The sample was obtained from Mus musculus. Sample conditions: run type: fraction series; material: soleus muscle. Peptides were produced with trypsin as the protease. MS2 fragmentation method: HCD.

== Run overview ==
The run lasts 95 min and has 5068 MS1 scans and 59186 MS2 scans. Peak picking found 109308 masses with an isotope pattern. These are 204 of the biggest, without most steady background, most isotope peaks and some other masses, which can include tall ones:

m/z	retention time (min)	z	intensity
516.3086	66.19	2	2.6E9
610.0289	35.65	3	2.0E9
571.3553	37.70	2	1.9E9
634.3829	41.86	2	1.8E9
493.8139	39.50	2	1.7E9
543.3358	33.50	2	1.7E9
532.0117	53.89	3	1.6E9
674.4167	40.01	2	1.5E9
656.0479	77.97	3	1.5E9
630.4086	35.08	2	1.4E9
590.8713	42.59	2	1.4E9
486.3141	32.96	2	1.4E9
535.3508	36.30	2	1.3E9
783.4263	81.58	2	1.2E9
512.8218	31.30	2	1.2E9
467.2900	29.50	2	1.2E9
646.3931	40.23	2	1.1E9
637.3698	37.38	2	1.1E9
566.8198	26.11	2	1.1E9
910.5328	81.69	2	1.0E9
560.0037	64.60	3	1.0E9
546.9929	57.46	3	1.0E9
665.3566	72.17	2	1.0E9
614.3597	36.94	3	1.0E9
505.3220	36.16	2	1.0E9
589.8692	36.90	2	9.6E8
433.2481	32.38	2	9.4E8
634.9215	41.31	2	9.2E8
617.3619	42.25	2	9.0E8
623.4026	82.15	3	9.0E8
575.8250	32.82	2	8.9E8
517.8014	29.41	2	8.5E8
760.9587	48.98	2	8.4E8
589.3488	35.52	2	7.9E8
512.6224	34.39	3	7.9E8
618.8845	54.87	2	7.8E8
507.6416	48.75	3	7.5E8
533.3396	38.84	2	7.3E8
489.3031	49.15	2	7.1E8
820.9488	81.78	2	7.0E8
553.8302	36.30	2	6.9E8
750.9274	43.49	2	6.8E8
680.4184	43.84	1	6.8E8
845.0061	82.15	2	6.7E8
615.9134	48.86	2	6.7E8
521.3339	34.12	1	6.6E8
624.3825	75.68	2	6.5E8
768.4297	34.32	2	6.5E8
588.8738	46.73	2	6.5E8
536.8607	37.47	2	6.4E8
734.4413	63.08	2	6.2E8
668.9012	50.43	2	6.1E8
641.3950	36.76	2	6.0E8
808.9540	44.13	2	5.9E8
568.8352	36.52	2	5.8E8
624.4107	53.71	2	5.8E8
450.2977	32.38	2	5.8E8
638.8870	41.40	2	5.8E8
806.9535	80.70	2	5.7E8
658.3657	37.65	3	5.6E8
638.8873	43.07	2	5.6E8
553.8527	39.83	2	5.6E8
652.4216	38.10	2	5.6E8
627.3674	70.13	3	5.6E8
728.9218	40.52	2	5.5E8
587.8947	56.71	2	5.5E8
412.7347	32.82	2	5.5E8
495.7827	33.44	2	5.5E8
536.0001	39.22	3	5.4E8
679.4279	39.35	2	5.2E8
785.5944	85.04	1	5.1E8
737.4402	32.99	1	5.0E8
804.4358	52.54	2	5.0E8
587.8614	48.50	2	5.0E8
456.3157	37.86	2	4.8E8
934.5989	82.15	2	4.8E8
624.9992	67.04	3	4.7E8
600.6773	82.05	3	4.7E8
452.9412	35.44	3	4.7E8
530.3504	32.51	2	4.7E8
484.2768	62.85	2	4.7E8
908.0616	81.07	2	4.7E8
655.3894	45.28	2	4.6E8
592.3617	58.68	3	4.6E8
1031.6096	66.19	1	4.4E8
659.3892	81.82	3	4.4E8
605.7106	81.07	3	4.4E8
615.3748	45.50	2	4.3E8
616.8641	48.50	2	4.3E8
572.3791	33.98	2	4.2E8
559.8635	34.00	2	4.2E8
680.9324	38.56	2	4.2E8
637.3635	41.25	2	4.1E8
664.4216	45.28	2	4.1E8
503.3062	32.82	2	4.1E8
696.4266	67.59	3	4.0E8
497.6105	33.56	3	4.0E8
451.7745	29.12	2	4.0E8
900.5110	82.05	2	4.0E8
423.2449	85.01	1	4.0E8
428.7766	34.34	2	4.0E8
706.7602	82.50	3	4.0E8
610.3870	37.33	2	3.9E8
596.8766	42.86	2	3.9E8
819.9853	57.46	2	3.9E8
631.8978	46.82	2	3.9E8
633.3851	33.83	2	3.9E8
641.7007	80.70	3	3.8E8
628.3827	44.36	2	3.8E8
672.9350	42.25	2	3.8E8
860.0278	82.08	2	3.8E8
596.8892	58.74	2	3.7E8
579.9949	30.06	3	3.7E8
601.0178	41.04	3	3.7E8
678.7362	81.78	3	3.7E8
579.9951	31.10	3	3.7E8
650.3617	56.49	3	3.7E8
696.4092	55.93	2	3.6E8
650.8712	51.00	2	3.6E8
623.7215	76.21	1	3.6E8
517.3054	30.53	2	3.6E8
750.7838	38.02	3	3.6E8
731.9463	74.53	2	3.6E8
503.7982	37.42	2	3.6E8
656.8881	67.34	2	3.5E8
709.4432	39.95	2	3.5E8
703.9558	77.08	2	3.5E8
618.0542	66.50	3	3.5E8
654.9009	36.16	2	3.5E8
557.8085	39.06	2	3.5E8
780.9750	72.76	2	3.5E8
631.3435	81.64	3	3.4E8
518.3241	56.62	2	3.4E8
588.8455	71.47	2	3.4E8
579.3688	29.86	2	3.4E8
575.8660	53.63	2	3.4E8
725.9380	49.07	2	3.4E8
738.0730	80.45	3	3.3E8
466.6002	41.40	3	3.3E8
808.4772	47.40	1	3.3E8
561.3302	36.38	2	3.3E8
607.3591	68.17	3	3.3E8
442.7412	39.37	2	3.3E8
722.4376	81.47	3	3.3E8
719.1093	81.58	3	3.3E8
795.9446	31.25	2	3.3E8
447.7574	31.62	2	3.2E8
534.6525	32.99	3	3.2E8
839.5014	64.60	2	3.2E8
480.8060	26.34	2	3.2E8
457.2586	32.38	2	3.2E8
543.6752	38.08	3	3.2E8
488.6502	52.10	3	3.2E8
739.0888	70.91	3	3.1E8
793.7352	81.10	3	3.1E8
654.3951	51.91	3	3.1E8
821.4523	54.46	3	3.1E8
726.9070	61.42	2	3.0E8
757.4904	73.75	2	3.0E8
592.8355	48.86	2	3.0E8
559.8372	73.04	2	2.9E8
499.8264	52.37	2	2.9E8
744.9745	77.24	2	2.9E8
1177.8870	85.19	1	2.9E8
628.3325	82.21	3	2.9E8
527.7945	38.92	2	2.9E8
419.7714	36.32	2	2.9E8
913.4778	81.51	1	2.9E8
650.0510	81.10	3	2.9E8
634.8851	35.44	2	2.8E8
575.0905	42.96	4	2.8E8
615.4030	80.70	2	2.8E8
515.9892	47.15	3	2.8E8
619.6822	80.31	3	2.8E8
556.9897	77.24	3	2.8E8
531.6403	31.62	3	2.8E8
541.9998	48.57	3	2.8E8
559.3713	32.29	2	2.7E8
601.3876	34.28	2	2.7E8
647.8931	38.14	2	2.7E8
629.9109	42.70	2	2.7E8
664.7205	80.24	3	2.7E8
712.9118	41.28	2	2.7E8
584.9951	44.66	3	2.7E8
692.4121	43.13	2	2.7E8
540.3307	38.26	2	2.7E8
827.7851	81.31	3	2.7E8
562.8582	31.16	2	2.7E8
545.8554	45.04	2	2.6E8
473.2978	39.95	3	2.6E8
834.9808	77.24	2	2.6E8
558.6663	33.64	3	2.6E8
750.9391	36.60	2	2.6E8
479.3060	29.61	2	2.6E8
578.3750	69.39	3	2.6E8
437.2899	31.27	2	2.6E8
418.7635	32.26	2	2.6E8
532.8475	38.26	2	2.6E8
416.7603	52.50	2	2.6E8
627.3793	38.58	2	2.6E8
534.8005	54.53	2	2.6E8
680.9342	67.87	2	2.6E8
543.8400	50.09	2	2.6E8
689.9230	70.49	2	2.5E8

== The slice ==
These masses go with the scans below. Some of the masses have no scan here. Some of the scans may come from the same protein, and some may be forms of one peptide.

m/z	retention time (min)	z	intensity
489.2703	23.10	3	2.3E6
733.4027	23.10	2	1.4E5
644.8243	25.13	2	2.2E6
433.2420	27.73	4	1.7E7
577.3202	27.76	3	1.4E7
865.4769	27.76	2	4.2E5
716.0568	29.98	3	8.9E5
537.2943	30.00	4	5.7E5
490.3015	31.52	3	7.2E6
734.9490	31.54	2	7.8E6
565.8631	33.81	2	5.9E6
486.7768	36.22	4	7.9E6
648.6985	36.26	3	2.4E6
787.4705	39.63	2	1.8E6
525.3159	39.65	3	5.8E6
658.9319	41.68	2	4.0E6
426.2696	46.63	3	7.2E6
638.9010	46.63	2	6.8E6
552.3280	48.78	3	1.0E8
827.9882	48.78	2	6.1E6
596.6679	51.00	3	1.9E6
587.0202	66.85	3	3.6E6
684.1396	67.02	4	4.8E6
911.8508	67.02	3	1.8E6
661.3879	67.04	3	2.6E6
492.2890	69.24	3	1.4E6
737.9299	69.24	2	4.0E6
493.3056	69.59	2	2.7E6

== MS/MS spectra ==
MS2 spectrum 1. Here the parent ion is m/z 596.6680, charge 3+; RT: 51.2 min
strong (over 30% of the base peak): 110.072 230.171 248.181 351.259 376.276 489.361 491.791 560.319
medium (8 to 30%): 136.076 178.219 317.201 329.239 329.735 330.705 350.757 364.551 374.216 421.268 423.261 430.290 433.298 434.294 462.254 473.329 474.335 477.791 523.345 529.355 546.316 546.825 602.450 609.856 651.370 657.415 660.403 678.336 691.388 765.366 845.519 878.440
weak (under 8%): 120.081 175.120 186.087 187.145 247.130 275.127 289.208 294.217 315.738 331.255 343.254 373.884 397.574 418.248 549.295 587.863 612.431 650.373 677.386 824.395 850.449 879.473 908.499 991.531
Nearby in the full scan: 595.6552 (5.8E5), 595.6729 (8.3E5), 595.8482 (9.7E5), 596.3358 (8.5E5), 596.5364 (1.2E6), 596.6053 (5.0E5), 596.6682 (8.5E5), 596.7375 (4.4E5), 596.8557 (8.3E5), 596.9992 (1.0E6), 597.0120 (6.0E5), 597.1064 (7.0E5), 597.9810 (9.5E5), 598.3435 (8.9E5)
Fragment matches: 376.28 is y1 +K[TMT6plex], 523.35 is y2 +F, 660.40 is y3 +H, 330.71 is y3^2+, 418.25 is b2 +[TMT6plex]-TS, 549.30 is b3 +M, 678.34 is b4 +E, 765.37 is b5 +S, 878.44 is b6 +L, 991.53 is b7 +I, 546.83 is y7-18^2+, 850.45 is a6, 110.07 is imm H, 120.08 is imm F, 230.17 is whole tag
Likeliest peptide: [TMT6plex]-TSMESLIHHFK[TMT6plex] (confidence 99%)
Source protein: NADH dehydrogenase [ubiquinone] iron-sulfur protein 2, mitochondrial (Ndufs2, Q91WD5)

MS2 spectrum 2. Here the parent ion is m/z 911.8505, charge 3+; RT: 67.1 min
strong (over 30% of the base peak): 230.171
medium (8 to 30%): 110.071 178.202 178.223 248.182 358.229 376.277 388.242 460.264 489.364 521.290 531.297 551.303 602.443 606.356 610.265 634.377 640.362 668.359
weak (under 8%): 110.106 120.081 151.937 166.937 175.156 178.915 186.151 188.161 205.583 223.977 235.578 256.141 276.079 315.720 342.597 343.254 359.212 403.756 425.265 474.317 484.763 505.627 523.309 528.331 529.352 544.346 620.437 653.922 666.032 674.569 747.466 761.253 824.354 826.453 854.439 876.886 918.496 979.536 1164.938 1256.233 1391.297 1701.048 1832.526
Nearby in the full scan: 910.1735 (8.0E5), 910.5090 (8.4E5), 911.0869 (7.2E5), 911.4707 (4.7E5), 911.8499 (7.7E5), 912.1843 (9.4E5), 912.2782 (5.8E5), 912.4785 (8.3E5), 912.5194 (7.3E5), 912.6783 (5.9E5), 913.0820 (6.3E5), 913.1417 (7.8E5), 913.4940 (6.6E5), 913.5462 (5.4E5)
Fragment matches: 376.28 is y1 +K[TMT6plex], 489.36 is y2 +L, 602.44 is y3 +I, 523.31 is y7^2+, 359.21 is b1 +[TMT6plex]-E, 460.26 is b2 +T, 531.30 is b3 +A, 668.36 is b4 +H, 854.44 is b5 +W, 606.36 is b6^2+ +K[TMT6plex], 640.36 is a4, 610.27 is internal-PPWND, 110.07 is imm H, 230.17 is whole tag
Likeliest peptide: [TMT6plex]-ETAHWK[TMT6plex]PPPWNDVDILK[TMT6plex] (confidence 99%)
Source protein: NADH dehydrogenase [ubiquinone] iron-sulfur protein 2, mitochondrial (Ndufs2, Q91WD5)

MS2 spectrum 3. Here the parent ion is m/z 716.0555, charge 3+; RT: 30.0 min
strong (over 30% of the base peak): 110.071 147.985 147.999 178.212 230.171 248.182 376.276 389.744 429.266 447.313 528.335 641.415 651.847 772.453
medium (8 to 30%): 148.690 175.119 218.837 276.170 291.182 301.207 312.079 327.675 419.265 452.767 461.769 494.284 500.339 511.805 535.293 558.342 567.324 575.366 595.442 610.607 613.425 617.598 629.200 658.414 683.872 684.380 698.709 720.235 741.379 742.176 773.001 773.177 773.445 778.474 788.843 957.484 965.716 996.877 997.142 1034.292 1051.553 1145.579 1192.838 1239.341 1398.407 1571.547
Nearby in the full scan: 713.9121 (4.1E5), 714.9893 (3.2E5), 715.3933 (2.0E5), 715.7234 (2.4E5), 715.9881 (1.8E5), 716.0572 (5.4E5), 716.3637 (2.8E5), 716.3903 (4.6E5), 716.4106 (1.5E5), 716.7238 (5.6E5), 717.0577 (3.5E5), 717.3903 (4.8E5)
Fragment matches: 376.28 is y1 +K[TMT6plex], 447.31 is y2 +A, 575.37 is y3 +Q, 301.21 is b1 +[TMT6plex]-A, 429.27 is b3 +GA, 528.34 is b4 +V, 641.42 is b5 +L, 778.47 is b6 +H, 389.74 is b6^2+, 461.77 is b8^2+ +SG, 558.34 is y3-17, 772.45 is y5-64, 452.77 is b8-18^2+, 1051.55 is b9-18, 500.34 is a4, 613.43 is a5, 110.07 is imm H, 230.17 is whole tag
Likeliest peptide: [TMT6plex]-AGAVLHSGM[Oxidation]QINM[Oxidation]QAK[TMT6plex] (confidence 99%)
Source protein: Isoform ZAKbeta of Mitogen-activated protein kinase kinase kinase 20 (Map3k20, Q9ESL4-2)

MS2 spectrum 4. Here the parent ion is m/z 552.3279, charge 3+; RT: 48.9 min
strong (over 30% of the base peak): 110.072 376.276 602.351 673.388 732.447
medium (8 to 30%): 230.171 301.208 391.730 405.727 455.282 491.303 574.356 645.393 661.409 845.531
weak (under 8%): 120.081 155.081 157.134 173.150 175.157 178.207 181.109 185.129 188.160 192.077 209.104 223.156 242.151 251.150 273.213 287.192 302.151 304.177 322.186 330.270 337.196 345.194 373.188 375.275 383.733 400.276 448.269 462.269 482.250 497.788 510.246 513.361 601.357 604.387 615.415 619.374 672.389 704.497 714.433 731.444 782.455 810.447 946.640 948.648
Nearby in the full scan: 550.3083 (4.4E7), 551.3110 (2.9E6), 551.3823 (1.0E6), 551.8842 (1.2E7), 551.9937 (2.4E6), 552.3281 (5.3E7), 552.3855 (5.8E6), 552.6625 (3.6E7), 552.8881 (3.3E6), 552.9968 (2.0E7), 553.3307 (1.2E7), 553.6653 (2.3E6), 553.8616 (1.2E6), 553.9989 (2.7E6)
Fragment matches: 376.28 is y1 +K[TMT6plex], 491.30 is y2 +D, 604.39 is y3 +L, 661.41 is y4 +G, 732.45 is y5 +A, 845.53 is y6 +L, 301.21 is b1 +[TMT6plex]-A, 455.28 is b3 +PG, 602.35 is b4 +F, 673.39 is b5 +A, 810.45 is b6 +H, 405.73 is b6^2+, 462.27 is b7^2+ +L, 497.79 is b8^2+ +A, 714.43 is y5-18, 273.21 is a1, 574.36 is a4, 645.39 is a5, 782.46 is a6, 155.08 is internal-PG, 157.13 is internal-LA-28, 181.11 is internal-AH-28, 185.13 is internal-LA, 209.10 is internal-AH, 223.16 is internal-HL-28, 242.15 is internal-LAG, 251.15 is internal-HL, 302.15 is internal-PGF, 322.19 is internal-AHL, 373.19 is internal-PGFA, 510.25 is internal-PGFAH, 110.07 is imm H, 120.08 is imm F, 230.17 is whole tag
Likeliest peptide: [TMT6plex]-APGFAHLAGLDK[TMT6plex] (confidence 99%)
Source protein: NADH dehydrogenase [ubiquinone] iron-sulfur protein 2, mitochondrial (Ndufs2, Q91WD5)

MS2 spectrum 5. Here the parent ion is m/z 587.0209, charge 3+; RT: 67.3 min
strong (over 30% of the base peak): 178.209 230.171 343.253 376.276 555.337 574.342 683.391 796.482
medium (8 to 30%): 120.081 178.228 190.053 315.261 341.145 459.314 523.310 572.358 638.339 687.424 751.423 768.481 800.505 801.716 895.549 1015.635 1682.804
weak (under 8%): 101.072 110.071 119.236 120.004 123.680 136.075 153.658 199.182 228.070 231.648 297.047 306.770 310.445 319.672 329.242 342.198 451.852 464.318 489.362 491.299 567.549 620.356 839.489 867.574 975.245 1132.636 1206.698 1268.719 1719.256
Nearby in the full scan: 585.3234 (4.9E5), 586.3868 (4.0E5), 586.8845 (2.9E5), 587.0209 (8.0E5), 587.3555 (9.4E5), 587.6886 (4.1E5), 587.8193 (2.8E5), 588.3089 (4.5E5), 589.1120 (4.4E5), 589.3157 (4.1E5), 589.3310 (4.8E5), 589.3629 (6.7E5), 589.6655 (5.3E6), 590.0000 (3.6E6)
Fragment matches: 376.28 is y1 +K[TMT6plex], 523.31 is y2 +M[Oxidation], 638.34 is y3 +D, 319.67 is y3^2+, 751.42 is y4 +L, 343.25 is b1 +[TMT6plex]-I, 555.34 is b3 +PD, 683.39 is b4 +Q, 796.48 is b5 +L, 895.55 is b6 +V, 459.31 is y2-64, 574.34 is y3-64, 687.42 is y4-64, 800.51 is y5-64, 315.26 is a1, 768.48 is a5, 341.15 is internal-PDQ, 101.07 is imm Q, 230.17 is whole tag
Likeliest peptide: [TMT6plex]-IPDQLVILDM[Oxidation]K[TMT6plex] (confidence 99%)
Source protein: Transmembrane emp24 domain-containing protein 10 (Tmed10, Q9D1D4)

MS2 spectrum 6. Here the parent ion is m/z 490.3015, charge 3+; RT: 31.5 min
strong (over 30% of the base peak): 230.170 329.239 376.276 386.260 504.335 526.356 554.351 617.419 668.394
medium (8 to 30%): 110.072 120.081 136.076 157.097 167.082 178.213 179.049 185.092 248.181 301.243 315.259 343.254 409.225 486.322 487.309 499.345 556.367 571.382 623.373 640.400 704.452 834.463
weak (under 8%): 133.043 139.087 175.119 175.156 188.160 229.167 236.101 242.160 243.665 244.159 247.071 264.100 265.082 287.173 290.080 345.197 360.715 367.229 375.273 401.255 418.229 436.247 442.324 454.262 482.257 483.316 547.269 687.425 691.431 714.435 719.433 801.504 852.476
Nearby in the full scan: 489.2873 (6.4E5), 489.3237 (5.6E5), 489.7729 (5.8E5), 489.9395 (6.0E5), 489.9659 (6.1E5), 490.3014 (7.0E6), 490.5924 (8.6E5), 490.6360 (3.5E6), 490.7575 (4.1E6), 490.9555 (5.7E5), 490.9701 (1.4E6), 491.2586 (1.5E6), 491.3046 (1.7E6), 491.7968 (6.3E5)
Fragment matches: 376.28 is y1 +K[TMT6plex], 504.34 is y2 +Q, 617.42 is y3 +L, 704.45 is y4 +S, 801.50 is y5 +P, 401.26 is y5^2+, 329.24 is b1 +[TMT6plex]-V, 386.26 is b2 +G, 483.32 is b3 +P, 554.35 is b4 +A, 668.39 is b5 +N, 852.48 is b7 +PS, 486.32 is y2-18, 487.31 is y2-17, 244.16 is y2-17^2+, 687.43 is y4-17, 834.46 is b7-18, 301.24 is a1, 526.36 is a4, 640.40 is a5, 157.10 is internal-PS-28, 167.08 is internal-PS-18, 185.09 is internal-PS, 230.17 is whole tag
Likeliest peptide: [TMT6plex]-VGPANPSLQK[TMT6plex] (confidence 99%)
Source protein: Carbonic anhydrase 1 (Ca1, P13634)

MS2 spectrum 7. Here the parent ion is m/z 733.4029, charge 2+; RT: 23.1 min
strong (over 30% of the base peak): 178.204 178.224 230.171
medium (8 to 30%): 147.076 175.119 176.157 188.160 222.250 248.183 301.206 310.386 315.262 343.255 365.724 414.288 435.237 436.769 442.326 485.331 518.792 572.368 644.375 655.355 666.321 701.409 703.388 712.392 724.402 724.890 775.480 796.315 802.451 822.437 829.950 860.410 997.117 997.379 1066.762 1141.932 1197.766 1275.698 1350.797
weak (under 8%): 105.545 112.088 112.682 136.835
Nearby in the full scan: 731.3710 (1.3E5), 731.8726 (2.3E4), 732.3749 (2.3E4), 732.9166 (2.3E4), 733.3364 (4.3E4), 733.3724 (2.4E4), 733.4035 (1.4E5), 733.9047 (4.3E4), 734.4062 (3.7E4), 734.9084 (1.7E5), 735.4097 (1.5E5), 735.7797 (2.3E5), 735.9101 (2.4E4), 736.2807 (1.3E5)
Fragment matches: 175.12 is y1 +R, 435.24 is y3 +PY, 822.44 is y7, 343.26 is b1 +[TMT6plex]-L, 442.33 is b2 +V, 644.38 is b4 +SD, 701.41 is b5 +G, 315.26 is a1, 724.40 is precursor-18^2+, 724.89 is precursor-17^2+, 112.09 is imm R-17, 230.17 is whole tag
Likeliest peptide: [TMT6plex]-LVSDGSSRPYR (confidence 99%)
Source protein: NADH dehydrogenase [ubiquinone] iron-sulfur protein 2, mitochondrial (Ndufs2, Q91WD5)

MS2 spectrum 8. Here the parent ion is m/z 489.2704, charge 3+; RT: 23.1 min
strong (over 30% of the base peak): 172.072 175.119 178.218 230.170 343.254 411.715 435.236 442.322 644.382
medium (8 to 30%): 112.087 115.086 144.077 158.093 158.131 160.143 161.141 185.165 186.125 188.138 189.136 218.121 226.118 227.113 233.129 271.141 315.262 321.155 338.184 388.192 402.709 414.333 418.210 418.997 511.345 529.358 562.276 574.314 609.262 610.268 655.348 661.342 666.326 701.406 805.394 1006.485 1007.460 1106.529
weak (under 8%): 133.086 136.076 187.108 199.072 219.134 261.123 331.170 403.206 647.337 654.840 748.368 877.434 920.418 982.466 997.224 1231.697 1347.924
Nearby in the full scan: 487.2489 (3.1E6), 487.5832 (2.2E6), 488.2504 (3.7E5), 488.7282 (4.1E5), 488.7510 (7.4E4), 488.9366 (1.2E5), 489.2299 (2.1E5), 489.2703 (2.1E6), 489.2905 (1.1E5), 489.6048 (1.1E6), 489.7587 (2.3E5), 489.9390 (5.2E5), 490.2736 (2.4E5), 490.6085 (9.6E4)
The same neutral mass as scan 7, in a different charge state and at about the same time. Shared peaks include scan 7's b1, b2, b4, b5, y1 and y3.
Fragment matches: 175.12 is y1 +R, 338.18 is y2 +Y, 435.24 is y3 +P, 218.12 is y3^2+, 411.72 is y7^2+, 562.28 is y10^2+ +VSD, 343.25 is b1 +[TMT6plex]-L, 442.32 is b2 +V, 529.36 is b3 +S, 644.38 is b4 +D, 701.41 is b5 +G, 158.09 is y1-17, 321.16 is y2-17, 418.21 is y3-17, 574.31 is y4-17, 661.34 is y5-17, 331.17 is y5-17^2+, 748.37 is y6-17, 805.39 is y7-17, 402.71 is y7-18^2+, 403.21 is y7-17^2+, 920.42 is y8-17, 1006.49 is y9-18, 1007.46 is y9-17, 1106.53 is y10-17, 511.35 is b3-18, 315.26 is a1, 414.33 is a2, 187.11 is internal-VS, 233.13 is internal-PY-28, 261.12 is internal-PY, 388.19 is internal-GSSR, 112.09 is imm R-17, 136.08 is imm Y, 230.17 is whole tag
Likeliest peptide: [TMT6plex]-LVSDGSSRPYR (confidence 99%)
Source protein: NADH dehydrogenase [ubiquinone] iron-sulfur protein 2, mitochondrial (Ndufs2, Q91WD5)

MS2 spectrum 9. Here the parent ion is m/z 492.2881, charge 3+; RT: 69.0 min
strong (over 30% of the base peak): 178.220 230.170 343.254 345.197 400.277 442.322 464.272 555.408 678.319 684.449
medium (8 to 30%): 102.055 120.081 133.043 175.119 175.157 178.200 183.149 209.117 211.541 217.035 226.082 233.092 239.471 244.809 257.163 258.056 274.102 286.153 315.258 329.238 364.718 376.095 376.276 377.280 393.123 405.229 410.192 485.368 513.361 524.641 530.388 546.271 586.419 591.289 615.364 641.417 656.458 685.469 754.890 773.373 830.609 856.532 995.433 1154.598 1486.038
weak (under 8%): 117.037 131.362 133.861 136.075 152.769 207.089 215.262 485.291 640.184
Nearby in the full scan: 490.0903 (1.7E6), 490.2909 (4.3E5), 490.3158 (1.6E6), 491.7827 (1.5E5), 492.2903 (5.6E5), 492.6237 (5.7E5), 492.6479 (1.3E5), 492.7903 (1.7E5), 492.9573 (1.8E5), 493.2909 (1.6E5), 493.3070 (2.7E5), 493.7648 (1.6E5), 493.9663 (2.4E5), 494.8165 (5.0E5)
Fragment matches: 175.12 is y1 +R, 405.23 is y3 +MV, 591.29 is y5 +GE, 678.32 is y6 +S, 343.25 is b1 +[TMT6plex]-L, 442.32 is b2 +V, 555.41 is b3 +L, 684.45 is b4 +E, 257.16 is y2-17, 315.26 is a1, 656.46 is a4, 274.10 is internal-SGE, 102.06 is imm E, 230.17 is whole tag
Likeliest peptide: [TMT6plex]-LVLELSGEMVR (confidence 99%)
Source protein: NADH dehydrogenase [ubiquinone] iron-sulfur protein 2, mitochondrial (Ndufs2, Q91WD5)

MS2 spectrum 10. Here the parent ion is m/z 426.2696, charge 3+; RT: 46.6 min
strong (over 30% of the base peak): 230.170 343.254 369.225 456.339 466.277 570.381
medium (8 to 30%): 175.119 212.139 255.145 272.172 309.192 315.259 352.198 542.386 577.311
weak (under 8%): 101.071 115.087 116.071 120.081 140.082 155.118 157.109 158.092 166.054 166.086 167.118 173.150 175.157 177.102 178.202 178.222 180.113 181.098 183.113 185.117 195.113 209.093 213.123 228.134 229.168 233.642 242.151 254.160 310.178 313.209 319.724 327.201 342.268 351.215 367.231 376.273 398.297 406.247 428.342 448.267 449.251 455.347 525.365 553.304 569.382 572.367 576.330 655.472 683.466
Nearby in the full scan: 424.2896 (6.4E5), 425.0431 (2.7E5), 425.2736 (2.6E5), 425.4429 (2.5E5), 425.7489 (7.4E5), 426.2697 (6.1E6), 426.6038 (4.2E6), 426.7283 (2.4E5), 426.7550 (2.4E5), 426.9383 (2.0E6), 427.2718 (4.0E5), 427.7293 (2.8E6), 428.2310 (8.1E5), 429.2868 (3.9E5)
Fragment matches: 175.12 is y1 +R, 272.17 is y2 +P, 369.23 is y3 +P, 185.12 is y3^2+, 466.28 is y4 +P, 233.64 is y4^2+, 343.25 is b1 +[TMT6plex]-L, 456.34 is b2 +L, 570.38 is b3 +N, 683.47 is b4 +I, 157.11 is y1-18, 158.09 is y1-17, 254.16 is y2-18, 255.15 is y2-17, 351.22 is y3-18, 352.20 is y3-17, 448.27 is y4-18, 449.25 is y4-17, 577.31 is y5-17, 315.26 is a1, 428.34 is a2, 542.39 is a3, 655.47 is a4, 167.12 is internal-PP-28, 195.11 is internal-PP, 228.13 is internal-LN, 242.15 is internal-IQ, 101.07 is imm Q, 230.17 is whole tag
Likeliest peptide: [TMT6plex]-LLNIQPPPR (confidence 99%)
Source protein: NADH dehydrogenase [ubiquinone] iron-sulfur protein 2, mitochondrial (Ndufs2, Q91WD5)

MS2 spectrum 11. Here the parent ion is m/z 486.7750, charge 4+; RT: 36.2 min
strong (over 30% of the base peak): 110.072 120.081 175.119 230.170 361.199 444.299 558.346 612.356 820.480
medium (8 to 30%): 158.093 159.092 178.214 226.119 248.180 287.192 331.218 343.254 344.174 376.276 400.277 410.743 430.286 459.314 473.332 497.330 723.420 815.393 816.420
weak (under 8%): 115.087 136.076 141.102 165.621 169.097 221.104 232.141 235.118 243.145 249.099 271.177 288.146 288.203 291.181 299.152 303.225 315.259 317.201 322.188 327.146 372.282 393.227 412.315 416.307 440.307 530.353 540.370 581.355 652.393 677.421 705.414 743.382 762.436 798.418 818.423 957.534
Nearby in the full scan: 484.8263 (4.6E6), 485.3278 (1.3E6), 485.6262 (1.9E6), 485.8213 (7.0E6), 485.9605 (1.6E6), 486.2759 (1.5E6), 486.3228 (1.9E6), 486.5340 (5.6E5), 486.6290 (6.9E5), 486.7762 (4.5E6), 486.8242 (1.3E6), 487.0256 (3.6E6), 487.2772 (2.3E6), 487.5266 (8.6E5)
Fragment matches: 175.12 is y1 +R, 288.20 is y2 +L, 581.36 is y5 +HGV, 291.18 is y5^2+, 652.39 is y6 +A, 723.42 is y7 +A, 820.48 is y8 +P, 410.74 is y8^2+, 957.53 is y9 +H, 331.22 is b1 +[TMT6plex]-T, 444.30 is b2 +L, 558.35 is b3 +N, 705.41 is b4 +F, 762.44 is b5 +G, 158.09 is y1-17, 271.18 is y2-17, 303.23 is a1, 416.31 is a2, 530.35 is a3, 677.42 is a4, 141.10 is internal-PA-28, 169.10 is internal-PA, 226.12 is internal-PQ, 235.12 is internal-HP, 110.07 is imm H, 120.08 is imm F, 230.17 is whole tag
Likeliest peptide: [TMT6plex]-TLNFGPQHPAAHGVLR (confidence 99%)
Source protein: NADH dehydrogenase [ubiquinone] iron-sulfur protein 2, mitochondrial (Ndufs2, Q91WD5)

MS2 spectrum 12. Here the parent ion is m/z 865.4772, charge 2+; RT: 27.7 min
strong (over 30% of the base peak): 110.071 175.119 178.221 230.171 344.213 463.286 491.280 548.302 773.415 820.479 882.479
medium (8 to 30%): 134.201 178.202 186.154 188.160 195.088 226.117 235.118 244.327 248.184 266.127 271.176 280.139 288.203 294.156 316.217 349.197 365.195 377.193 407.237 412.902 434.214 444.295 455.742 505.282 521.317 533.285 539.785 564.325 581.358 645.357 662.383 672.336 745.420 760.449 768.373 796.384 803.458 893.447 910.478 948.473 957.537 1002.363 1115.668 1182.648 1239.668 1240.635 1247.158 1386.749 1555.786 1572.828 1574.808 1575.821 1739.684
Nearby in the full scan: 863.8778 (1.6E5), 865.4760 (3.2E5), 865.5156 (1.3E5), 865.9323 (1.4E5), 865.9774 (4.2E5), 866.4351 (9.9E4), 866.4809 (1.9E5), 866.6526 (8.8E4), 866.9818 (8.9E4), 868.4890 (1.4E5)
Relative to scan 11, this peptide measures about 214.13 Da lighter. Recurring here: that scan's y1, y2, y5, y8 and y9. Moved by the same mass: that scan's b3 to 344.21 (b1 here), b4 to 491.28 (b2 here), b5 to 548.30 (b3 here).
Fragment matches: 175.12 is y1 +R, 288.20 is y2 +L, 444.30 is y4 +GV, 581.36 is y5 +H, 820.48 is y8 +PAA, 957.54 is y9 +H, 1182.65 is y11 +PQ, 1239.67 is y12 +G, 1386.75 is y13 +F, 344.21 is b1 +[TMT6plex]-N, 491.28 is b2 +F, 548.30 is b3 +G, 645.36 is b4 +P, 773.42 is b5 +Q, 910.48 is b6 +H, 539.79 is b8^2+ +PA, 672.34 is b11^2+ +AHG, 271.18 is y2-17, 564.33 is y5-17, 803.46 is y8-17, 893.45 is b6-17, 316.22 is a1, 463.29 is a2, 745.42 is a5, 882.48 is a6, 195.09 is internal-HG, 226.12 is internal-PQ, 235.12 is internal-HP, 280.14 is internal-AAH, 294.16 is internal-HGV, 365.20 is internal-AHGV, 377.19 is internal-HPAA, 407.24 is internal-HGVL, 434.21 is internal-QHPA, 533.29 is internal-PAAHGV, 110.07 is imm H, 230.17 is whole tag
Likeliest peptide: [TMT6plex]-NFGPQHPAAHGVLR (confidence 99%)
Source protein: NADH dehydrogenase [ubiquinone] iron-sulfur protein 2, mitochondrial (Ndufs2, Q91WD5)

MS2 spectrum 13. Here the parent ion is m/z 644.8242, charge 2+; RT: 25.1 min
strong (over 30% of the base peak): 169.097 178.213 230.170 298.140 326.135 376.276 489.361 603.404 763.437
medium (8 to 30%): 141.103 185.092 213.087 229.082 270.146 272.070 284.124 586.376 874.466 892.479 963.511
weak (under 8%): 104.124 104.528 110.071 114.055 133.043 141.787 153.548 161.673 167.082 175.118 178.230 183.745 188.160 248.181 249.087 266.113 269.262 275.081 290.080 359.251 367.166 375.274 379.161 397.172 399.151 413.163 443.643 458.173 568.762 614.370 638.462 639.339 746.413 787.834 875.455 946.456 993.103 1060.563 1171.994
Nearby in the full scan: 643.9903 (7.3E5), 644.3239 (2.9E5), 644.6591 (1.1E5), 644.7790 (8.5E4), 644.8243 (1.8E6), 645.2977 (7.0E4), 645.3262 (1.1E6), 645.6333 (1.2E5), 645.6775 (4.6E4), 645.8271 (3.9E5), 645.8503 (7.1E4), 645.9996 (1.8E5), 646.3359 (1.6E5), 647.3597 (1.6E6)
Fragment matches: 376.28 is y1 +K[TMT6plex], 489.36 is y2 +I, 603.40 is y3 +N, 763.44 is y4 +C[Carbamidomethyl], 892.48 is y5 +E, 963.51 is y6 +A, 1060.56 is y7 +P, 114.06 is b1 +[Acetyl]-A, 229.08 is b2 +D, 326.14 is b3 +P, 397.17 is b4 +A, 359.25 is y1-17, 586.38 is y3-17, 746.41 is y4-17, 874.47 is y5-18, 875.46 is y5-17, 379.16 is b4-18, 298.14 is a3, 141.10 is internal-PA-28, 169.10 is internal-PA, 185.09 is internal-DP-28, 213.09 is internal-DP, 272.07 is internal-EC[Carbamidomethyl]-18, 275.08 is internal-C[Carbamidomethyl]N, 284.12 is internal-DPA, 290.08 is internal-EC[Carbamidomethyl], 458.17 is internal-PAEC[Carbamidomethyl], 133.04 is imm C(cam), 230.17 is whole tag
Likeliest peptide: [Acetyl]-ADPAEC[Carbamidomethyl]NIK[TMT6plex] (confidence 99%)
Source protein: Kinesin-1 heavy chain (Kif5b, Q61768)

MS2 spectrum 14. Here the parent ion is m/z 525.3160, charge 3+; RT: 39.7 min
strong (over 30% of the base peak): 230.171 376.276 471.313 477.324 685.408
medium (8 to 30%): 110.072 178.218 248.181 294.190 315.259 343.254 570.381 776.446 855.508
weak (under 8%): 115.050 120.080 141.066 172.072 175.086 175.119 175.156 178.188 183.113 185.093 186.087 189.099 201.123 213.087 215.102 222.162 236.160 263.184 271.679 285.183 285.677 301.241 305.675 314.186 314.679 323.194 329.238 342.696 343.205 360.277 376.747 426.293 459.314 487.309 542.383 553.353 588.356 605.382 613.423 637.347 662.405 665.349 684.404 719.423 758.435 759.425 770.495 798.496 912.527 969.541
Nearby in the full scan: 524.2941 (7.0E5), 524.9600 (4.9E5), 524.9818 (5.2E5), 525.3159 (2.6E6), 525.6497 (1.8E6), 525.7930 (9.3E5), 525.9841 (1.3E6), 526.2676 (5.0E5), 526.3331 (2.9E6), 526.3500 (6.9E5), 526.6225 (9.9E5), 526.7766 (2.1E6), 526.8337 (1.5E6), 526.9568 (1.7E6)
Fragment matches: 376.28 is y1 +K[TMT6plex], 477.32 is y2 +T, 605.38 is y3 +Q, 662.41 is y4 +G, 719.42 is y5 +G, 776.45 is y6 +G, 343.25 is b1 +[TMT6plex]-I, 471.31 is b2 +Q, 570.38 is b3 +V, 685.41 is b4 +D, 798.50 is b5 +I, 855.51 is b6 +G, 912.53 is b7 +G, 459.31 is y2-18, 588.36 is y3-17, 294.19 is y3-18^2+, 323.19 is y4-17^2+, 758.44 is y6-18, 759.43 is y6-17, 553.35 is b3-17, 315.26 is a1, 542.38 is a3, 770.50 is a5, 115.05 is internal-GG, 172.07 is internal-GGG, 186.09 is internal-GQ, 215.10 is internal-VD, 230.17 is whole tag
Likeliest peptide: [TMT6plex]-IQVDIGGGQTK[TMT6plex] (confidence 99%)
Source protein: Endoplasmic reticulum chaperone BiP (Hspa5, P20029)

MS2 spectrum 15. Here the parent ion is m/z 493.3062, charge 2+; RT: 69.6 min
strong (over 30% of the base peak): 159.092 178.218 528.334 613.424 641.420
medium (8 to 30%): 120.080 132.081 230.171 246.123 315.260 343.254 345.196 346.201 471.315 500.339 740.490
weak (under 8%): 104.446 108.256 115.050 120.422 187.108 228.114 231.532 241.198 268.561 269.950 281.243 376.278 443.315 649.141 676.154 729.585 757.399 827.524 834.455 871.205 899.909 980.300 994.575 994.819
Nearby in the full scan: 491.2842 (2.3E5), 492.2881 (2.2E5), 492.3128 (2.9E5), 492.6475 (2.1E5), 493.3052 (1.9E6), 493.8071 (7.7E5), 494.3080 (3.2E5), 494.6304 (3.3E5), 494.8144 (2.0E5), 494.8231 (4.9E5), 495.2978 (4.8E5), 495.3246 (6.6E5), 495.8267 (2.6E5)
Fragment matches: no ion series assigned
Likeliest peptide: no peptide assigned

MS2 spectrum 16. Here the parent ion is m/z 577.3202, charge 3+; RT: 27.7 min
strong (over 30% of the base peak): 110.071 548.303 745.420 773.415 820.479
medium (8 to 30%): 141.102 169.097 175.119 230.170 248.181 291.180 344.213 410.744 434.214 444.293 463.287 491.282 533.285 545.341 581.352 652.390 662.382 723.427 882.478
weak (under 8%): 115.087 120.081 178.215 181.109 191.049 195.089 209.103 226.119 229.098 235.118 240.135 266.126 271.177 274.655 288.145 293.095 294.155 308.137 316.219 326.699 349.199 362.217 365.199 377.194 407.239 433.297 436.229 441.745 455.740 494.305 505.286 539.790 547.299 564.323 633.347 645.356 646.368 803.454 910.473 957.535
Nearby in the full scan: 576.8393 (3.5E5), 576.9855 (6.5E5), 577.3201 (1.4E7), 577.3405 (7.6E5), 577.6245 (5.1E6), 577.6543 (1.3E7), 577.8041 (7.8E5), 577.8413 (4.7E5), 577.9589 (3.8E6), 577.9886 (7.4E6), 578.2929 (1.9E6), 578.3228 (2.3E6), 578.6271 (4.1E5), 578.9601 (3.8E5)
The same neutral mass as scan 12, at another charge and at about the same time. Shared peaks include that scan's b5, b6, b8^2+, y1, y4, y5, y8 and y9.
Fragment matches: 175.12 is y1 +R, 444.29 is y4 +GVL, 581.35 is y5 +H, 291.18 is y5^2+, 652.39 is y6 +A, 326.70 is y6^2+, 723.43 is y7 +A, 362.22 is y7^2+, 820.48 is y8 +P, 410.74 is y8^2+, 957.54 is y9 +H, 344.21 is b1 +[TMT6plex]-N, 491.28 is b2 +F, 548.30 is b3 +G, 645.36 is b4 +P, 773.42 is b5 +Q, 910.47 is b6 +H, 455.74 is b6^2+, 539.79 is b8^2+ +PA, 271.18 is y2-17, 564.32 is y5-17, 803.45 is y8-17, 316.22 is a1, 463.29 is a2, 745.42 is a5, 882.48 is a6, 141.10 is internal-PA-28, 169.10 is internal-PA, 181.11 is internal-AH-28, 195.09 is internal-HG, 209.10 is internal-AH, 226.12 is internal-PQ, 235.12 is internal-HP, 240.14 is internal-PAA, 266.13 is internal-QH, 294.16 is internal-HGV, 377.19 is internal-HPAA, 407.24 is internal-HGVL, 434.21 is internal-QHPA, 533.29 is internal-PAAHGV, 110.07 is imm H, 120.08 is imm F, 230.17 is whole tag
Likeliest peptide: [TMT6plex]-NFGPQHPAAHGVLR (confidence 99%)
Source protein: NADH dehydrogenase [ubiquinone] iron-sulfur protein 2, mitochondrial (Ndufs2, Q91WD5)

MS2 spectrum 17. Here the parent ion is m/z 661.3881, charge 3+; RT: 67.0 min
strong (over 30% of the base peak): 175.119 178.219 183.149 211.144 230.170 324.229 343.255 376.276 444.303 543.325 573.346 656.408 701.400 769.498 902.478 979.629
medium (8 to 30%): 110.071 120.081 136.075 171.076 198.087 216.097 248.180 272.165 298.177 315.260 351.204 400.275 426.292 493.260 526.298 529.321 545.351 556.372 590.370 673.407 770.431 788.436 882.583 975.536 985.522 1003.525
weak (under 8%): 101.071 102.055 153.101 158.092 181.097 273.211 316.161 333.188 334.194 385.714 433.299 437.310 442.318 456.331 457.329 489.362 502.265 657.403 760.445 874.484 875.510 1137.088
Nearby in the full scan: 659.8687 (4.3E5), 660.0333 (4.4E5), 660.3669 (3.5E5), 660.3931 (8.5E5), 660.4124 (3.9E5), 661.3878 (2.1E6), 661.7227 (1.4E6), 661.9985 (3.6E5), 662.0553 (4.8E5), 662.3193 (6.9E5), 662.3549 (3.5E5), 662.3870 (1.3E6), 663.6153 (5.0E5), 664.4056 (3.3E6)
Fragment matches: 175.12 is y1 +R, 333.19 is y3 +SA, 543.33 is y5 +PL, 272.17 is y5^2+, 656.41 is y6 +L, 769.50 is y7 +L, 882.58 is y8 +L, 979.63 is y9 +P, 343.26 is b1 +[TMT6plex]-L, 444.30 is b2 +T, 573.35 is b3 +E, 701.40 is b4 +Q, 788.44 is b5 +S, 902.48 is b6 +N, 1003.53 is b7 +T, 158.09 is y1-17, 316.16 is y3-17, 526.30 is y5-17, 426.29 is b2-18, 770.43 is b5-18, 985.52 is b7-18, 315.26 is a1, 545.35 is a3, 673.41 is a4, 760.45 is a5, 874.48 is a6, 975.54 is a7, 183.15 is internal-PL-28, 198.09 is internal-QS-18, 211.14 is internal-PL, 216.10 is internal-QS, 298.18 is internal-PLS, 324.23 is internal-PLL, 437.31 is internal-PLLL, 101.07 is imm Q, 102.06 is imm E, 230.17 is whole tag
Likeliest peptide: [TMT6plex]-LTEQSNTPLLLPLSAR (confidence 99%)
Source protein: Isoform ZAKbeta of Mitogen-activated protein kinase kinase kinase 20 (Map3k20, Q9ESL4-2)

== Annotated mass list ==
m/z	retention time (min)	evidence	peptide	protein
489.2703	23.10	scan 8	[TMT6plex]-LVSDGSSRPYR	Ndufs2
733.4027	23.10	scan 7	[TMT6plex]-LVSDGSSRPYR	Ndufs2
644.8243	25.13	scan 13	[Acetyl]-ADPAEC[Carbamidomethyl]NIK[TMT6plex]	Kif5b
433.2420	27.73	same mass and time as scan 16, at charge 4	[TMT6plex]-NFGPQHPAAHGVLR	Ndufs2
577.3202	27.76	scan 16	[TMT6plex]-NFGPQHPAAHGVLR	Ndufs2
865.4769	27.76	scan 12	[TMT6plex]-NFGPQHPAAHGVLR	Ndufs2
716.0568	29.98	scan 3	[TMT6plex]-AGAVLHSGM[Oxidation]QINM[Oxidation]QAK[TMT6plex]	Map3k20
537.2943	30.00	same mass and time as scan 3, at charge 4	[TMT6plex]-AGAVLHSGM[Oxidation]QINM[Oxidation]QAK[TMT6plex]	Map3k20
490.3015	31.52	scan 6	[TMT6plex]-VGPANPSLQK[TMT6plex]	Ca1
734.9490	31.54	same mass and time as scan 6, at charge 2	[TMT6plex]-VGPANPSLQK[TMT6plex]	Ca1
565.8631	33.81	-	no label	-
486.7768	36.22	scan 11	[TMT6plex]-TLNFGPQHPAAHGVLR	Ndufs2
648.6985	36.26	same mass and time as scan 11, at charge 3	[TMT6plex]-TLNFGPQHPAAHGVLR	Ndufs2
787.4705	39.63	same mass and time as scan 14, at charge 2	[TMT6plex]-IQVDIGGGQTK[TMT6plex]	Hspa5
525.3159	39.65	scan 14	[TMT6plex]-IQVDIGGGQTK[TMT6plex]	Hspa5
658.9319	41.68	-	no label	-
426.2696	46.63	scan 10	[TMT6plex]-LLNIQPPPR	Ndufs2
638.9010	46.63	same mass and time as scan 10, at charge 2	[TMT6plex]-LLNIQPPPR	Ndufs2
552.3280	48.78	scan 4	[TMT6plex]-APGFAHLAGLDK[TMT6plex]	Ndufs2
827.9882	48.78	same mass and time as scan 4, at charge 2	[TMT6plex]-APGFAHLAGLDK[TMT6plex]	Ndufs2
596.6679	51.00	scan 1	[TMT6plex]-TSMESLIHHFK[TMT6plex]	Ndufs2
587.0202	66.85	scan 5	[TMT6plex]-IPDQLVILDM[Oxidation]K[TMT6plex]	Tmed10
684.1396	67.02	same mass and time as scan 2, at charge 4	[TMT6plex]-ETAHWK[TMT6plex]PPPWNDVDILK[TMT6plex]	Ndufs2
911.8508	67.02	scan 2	[TMT6plex]-ETAHWK[TMT6plex]PPPWNDVDILK[TMT6plex]	Ndufs2
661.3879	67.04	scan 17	[TMT6plex]-LTEQSNTPLLLPLSAR	Map3k20
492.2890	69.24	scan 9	[TMT6plex]-LVLELSGEMVR	Ndufs2
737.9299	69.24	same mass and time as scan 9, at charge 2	[TMT6plex]-LVLELSGEMVR	Ndufs2
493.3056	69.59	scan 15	no label	-

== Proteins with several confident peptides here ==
- Scans 1, 2, 4, 7, 8, 9, 10, 11, 12 and 16: 8 peptides of NADH dehydrogenase [ubiquinone] iron-sulfur protein 2, mitochondrial (Ndufs2, Q91WD5). These scans cover residues 57-73, 81-107, 158-166, 373-383, 411-421 and 426-437 of its 463 residues.
- Scans 3 and 17: 2 peptides of Isoform ZAKbeta of Mitogen-activated protein kinase kinase kinase 20 (Map3k20, Q9ESL4-2). These scans cover residues 322-337 and 392-407 of its 454 residues.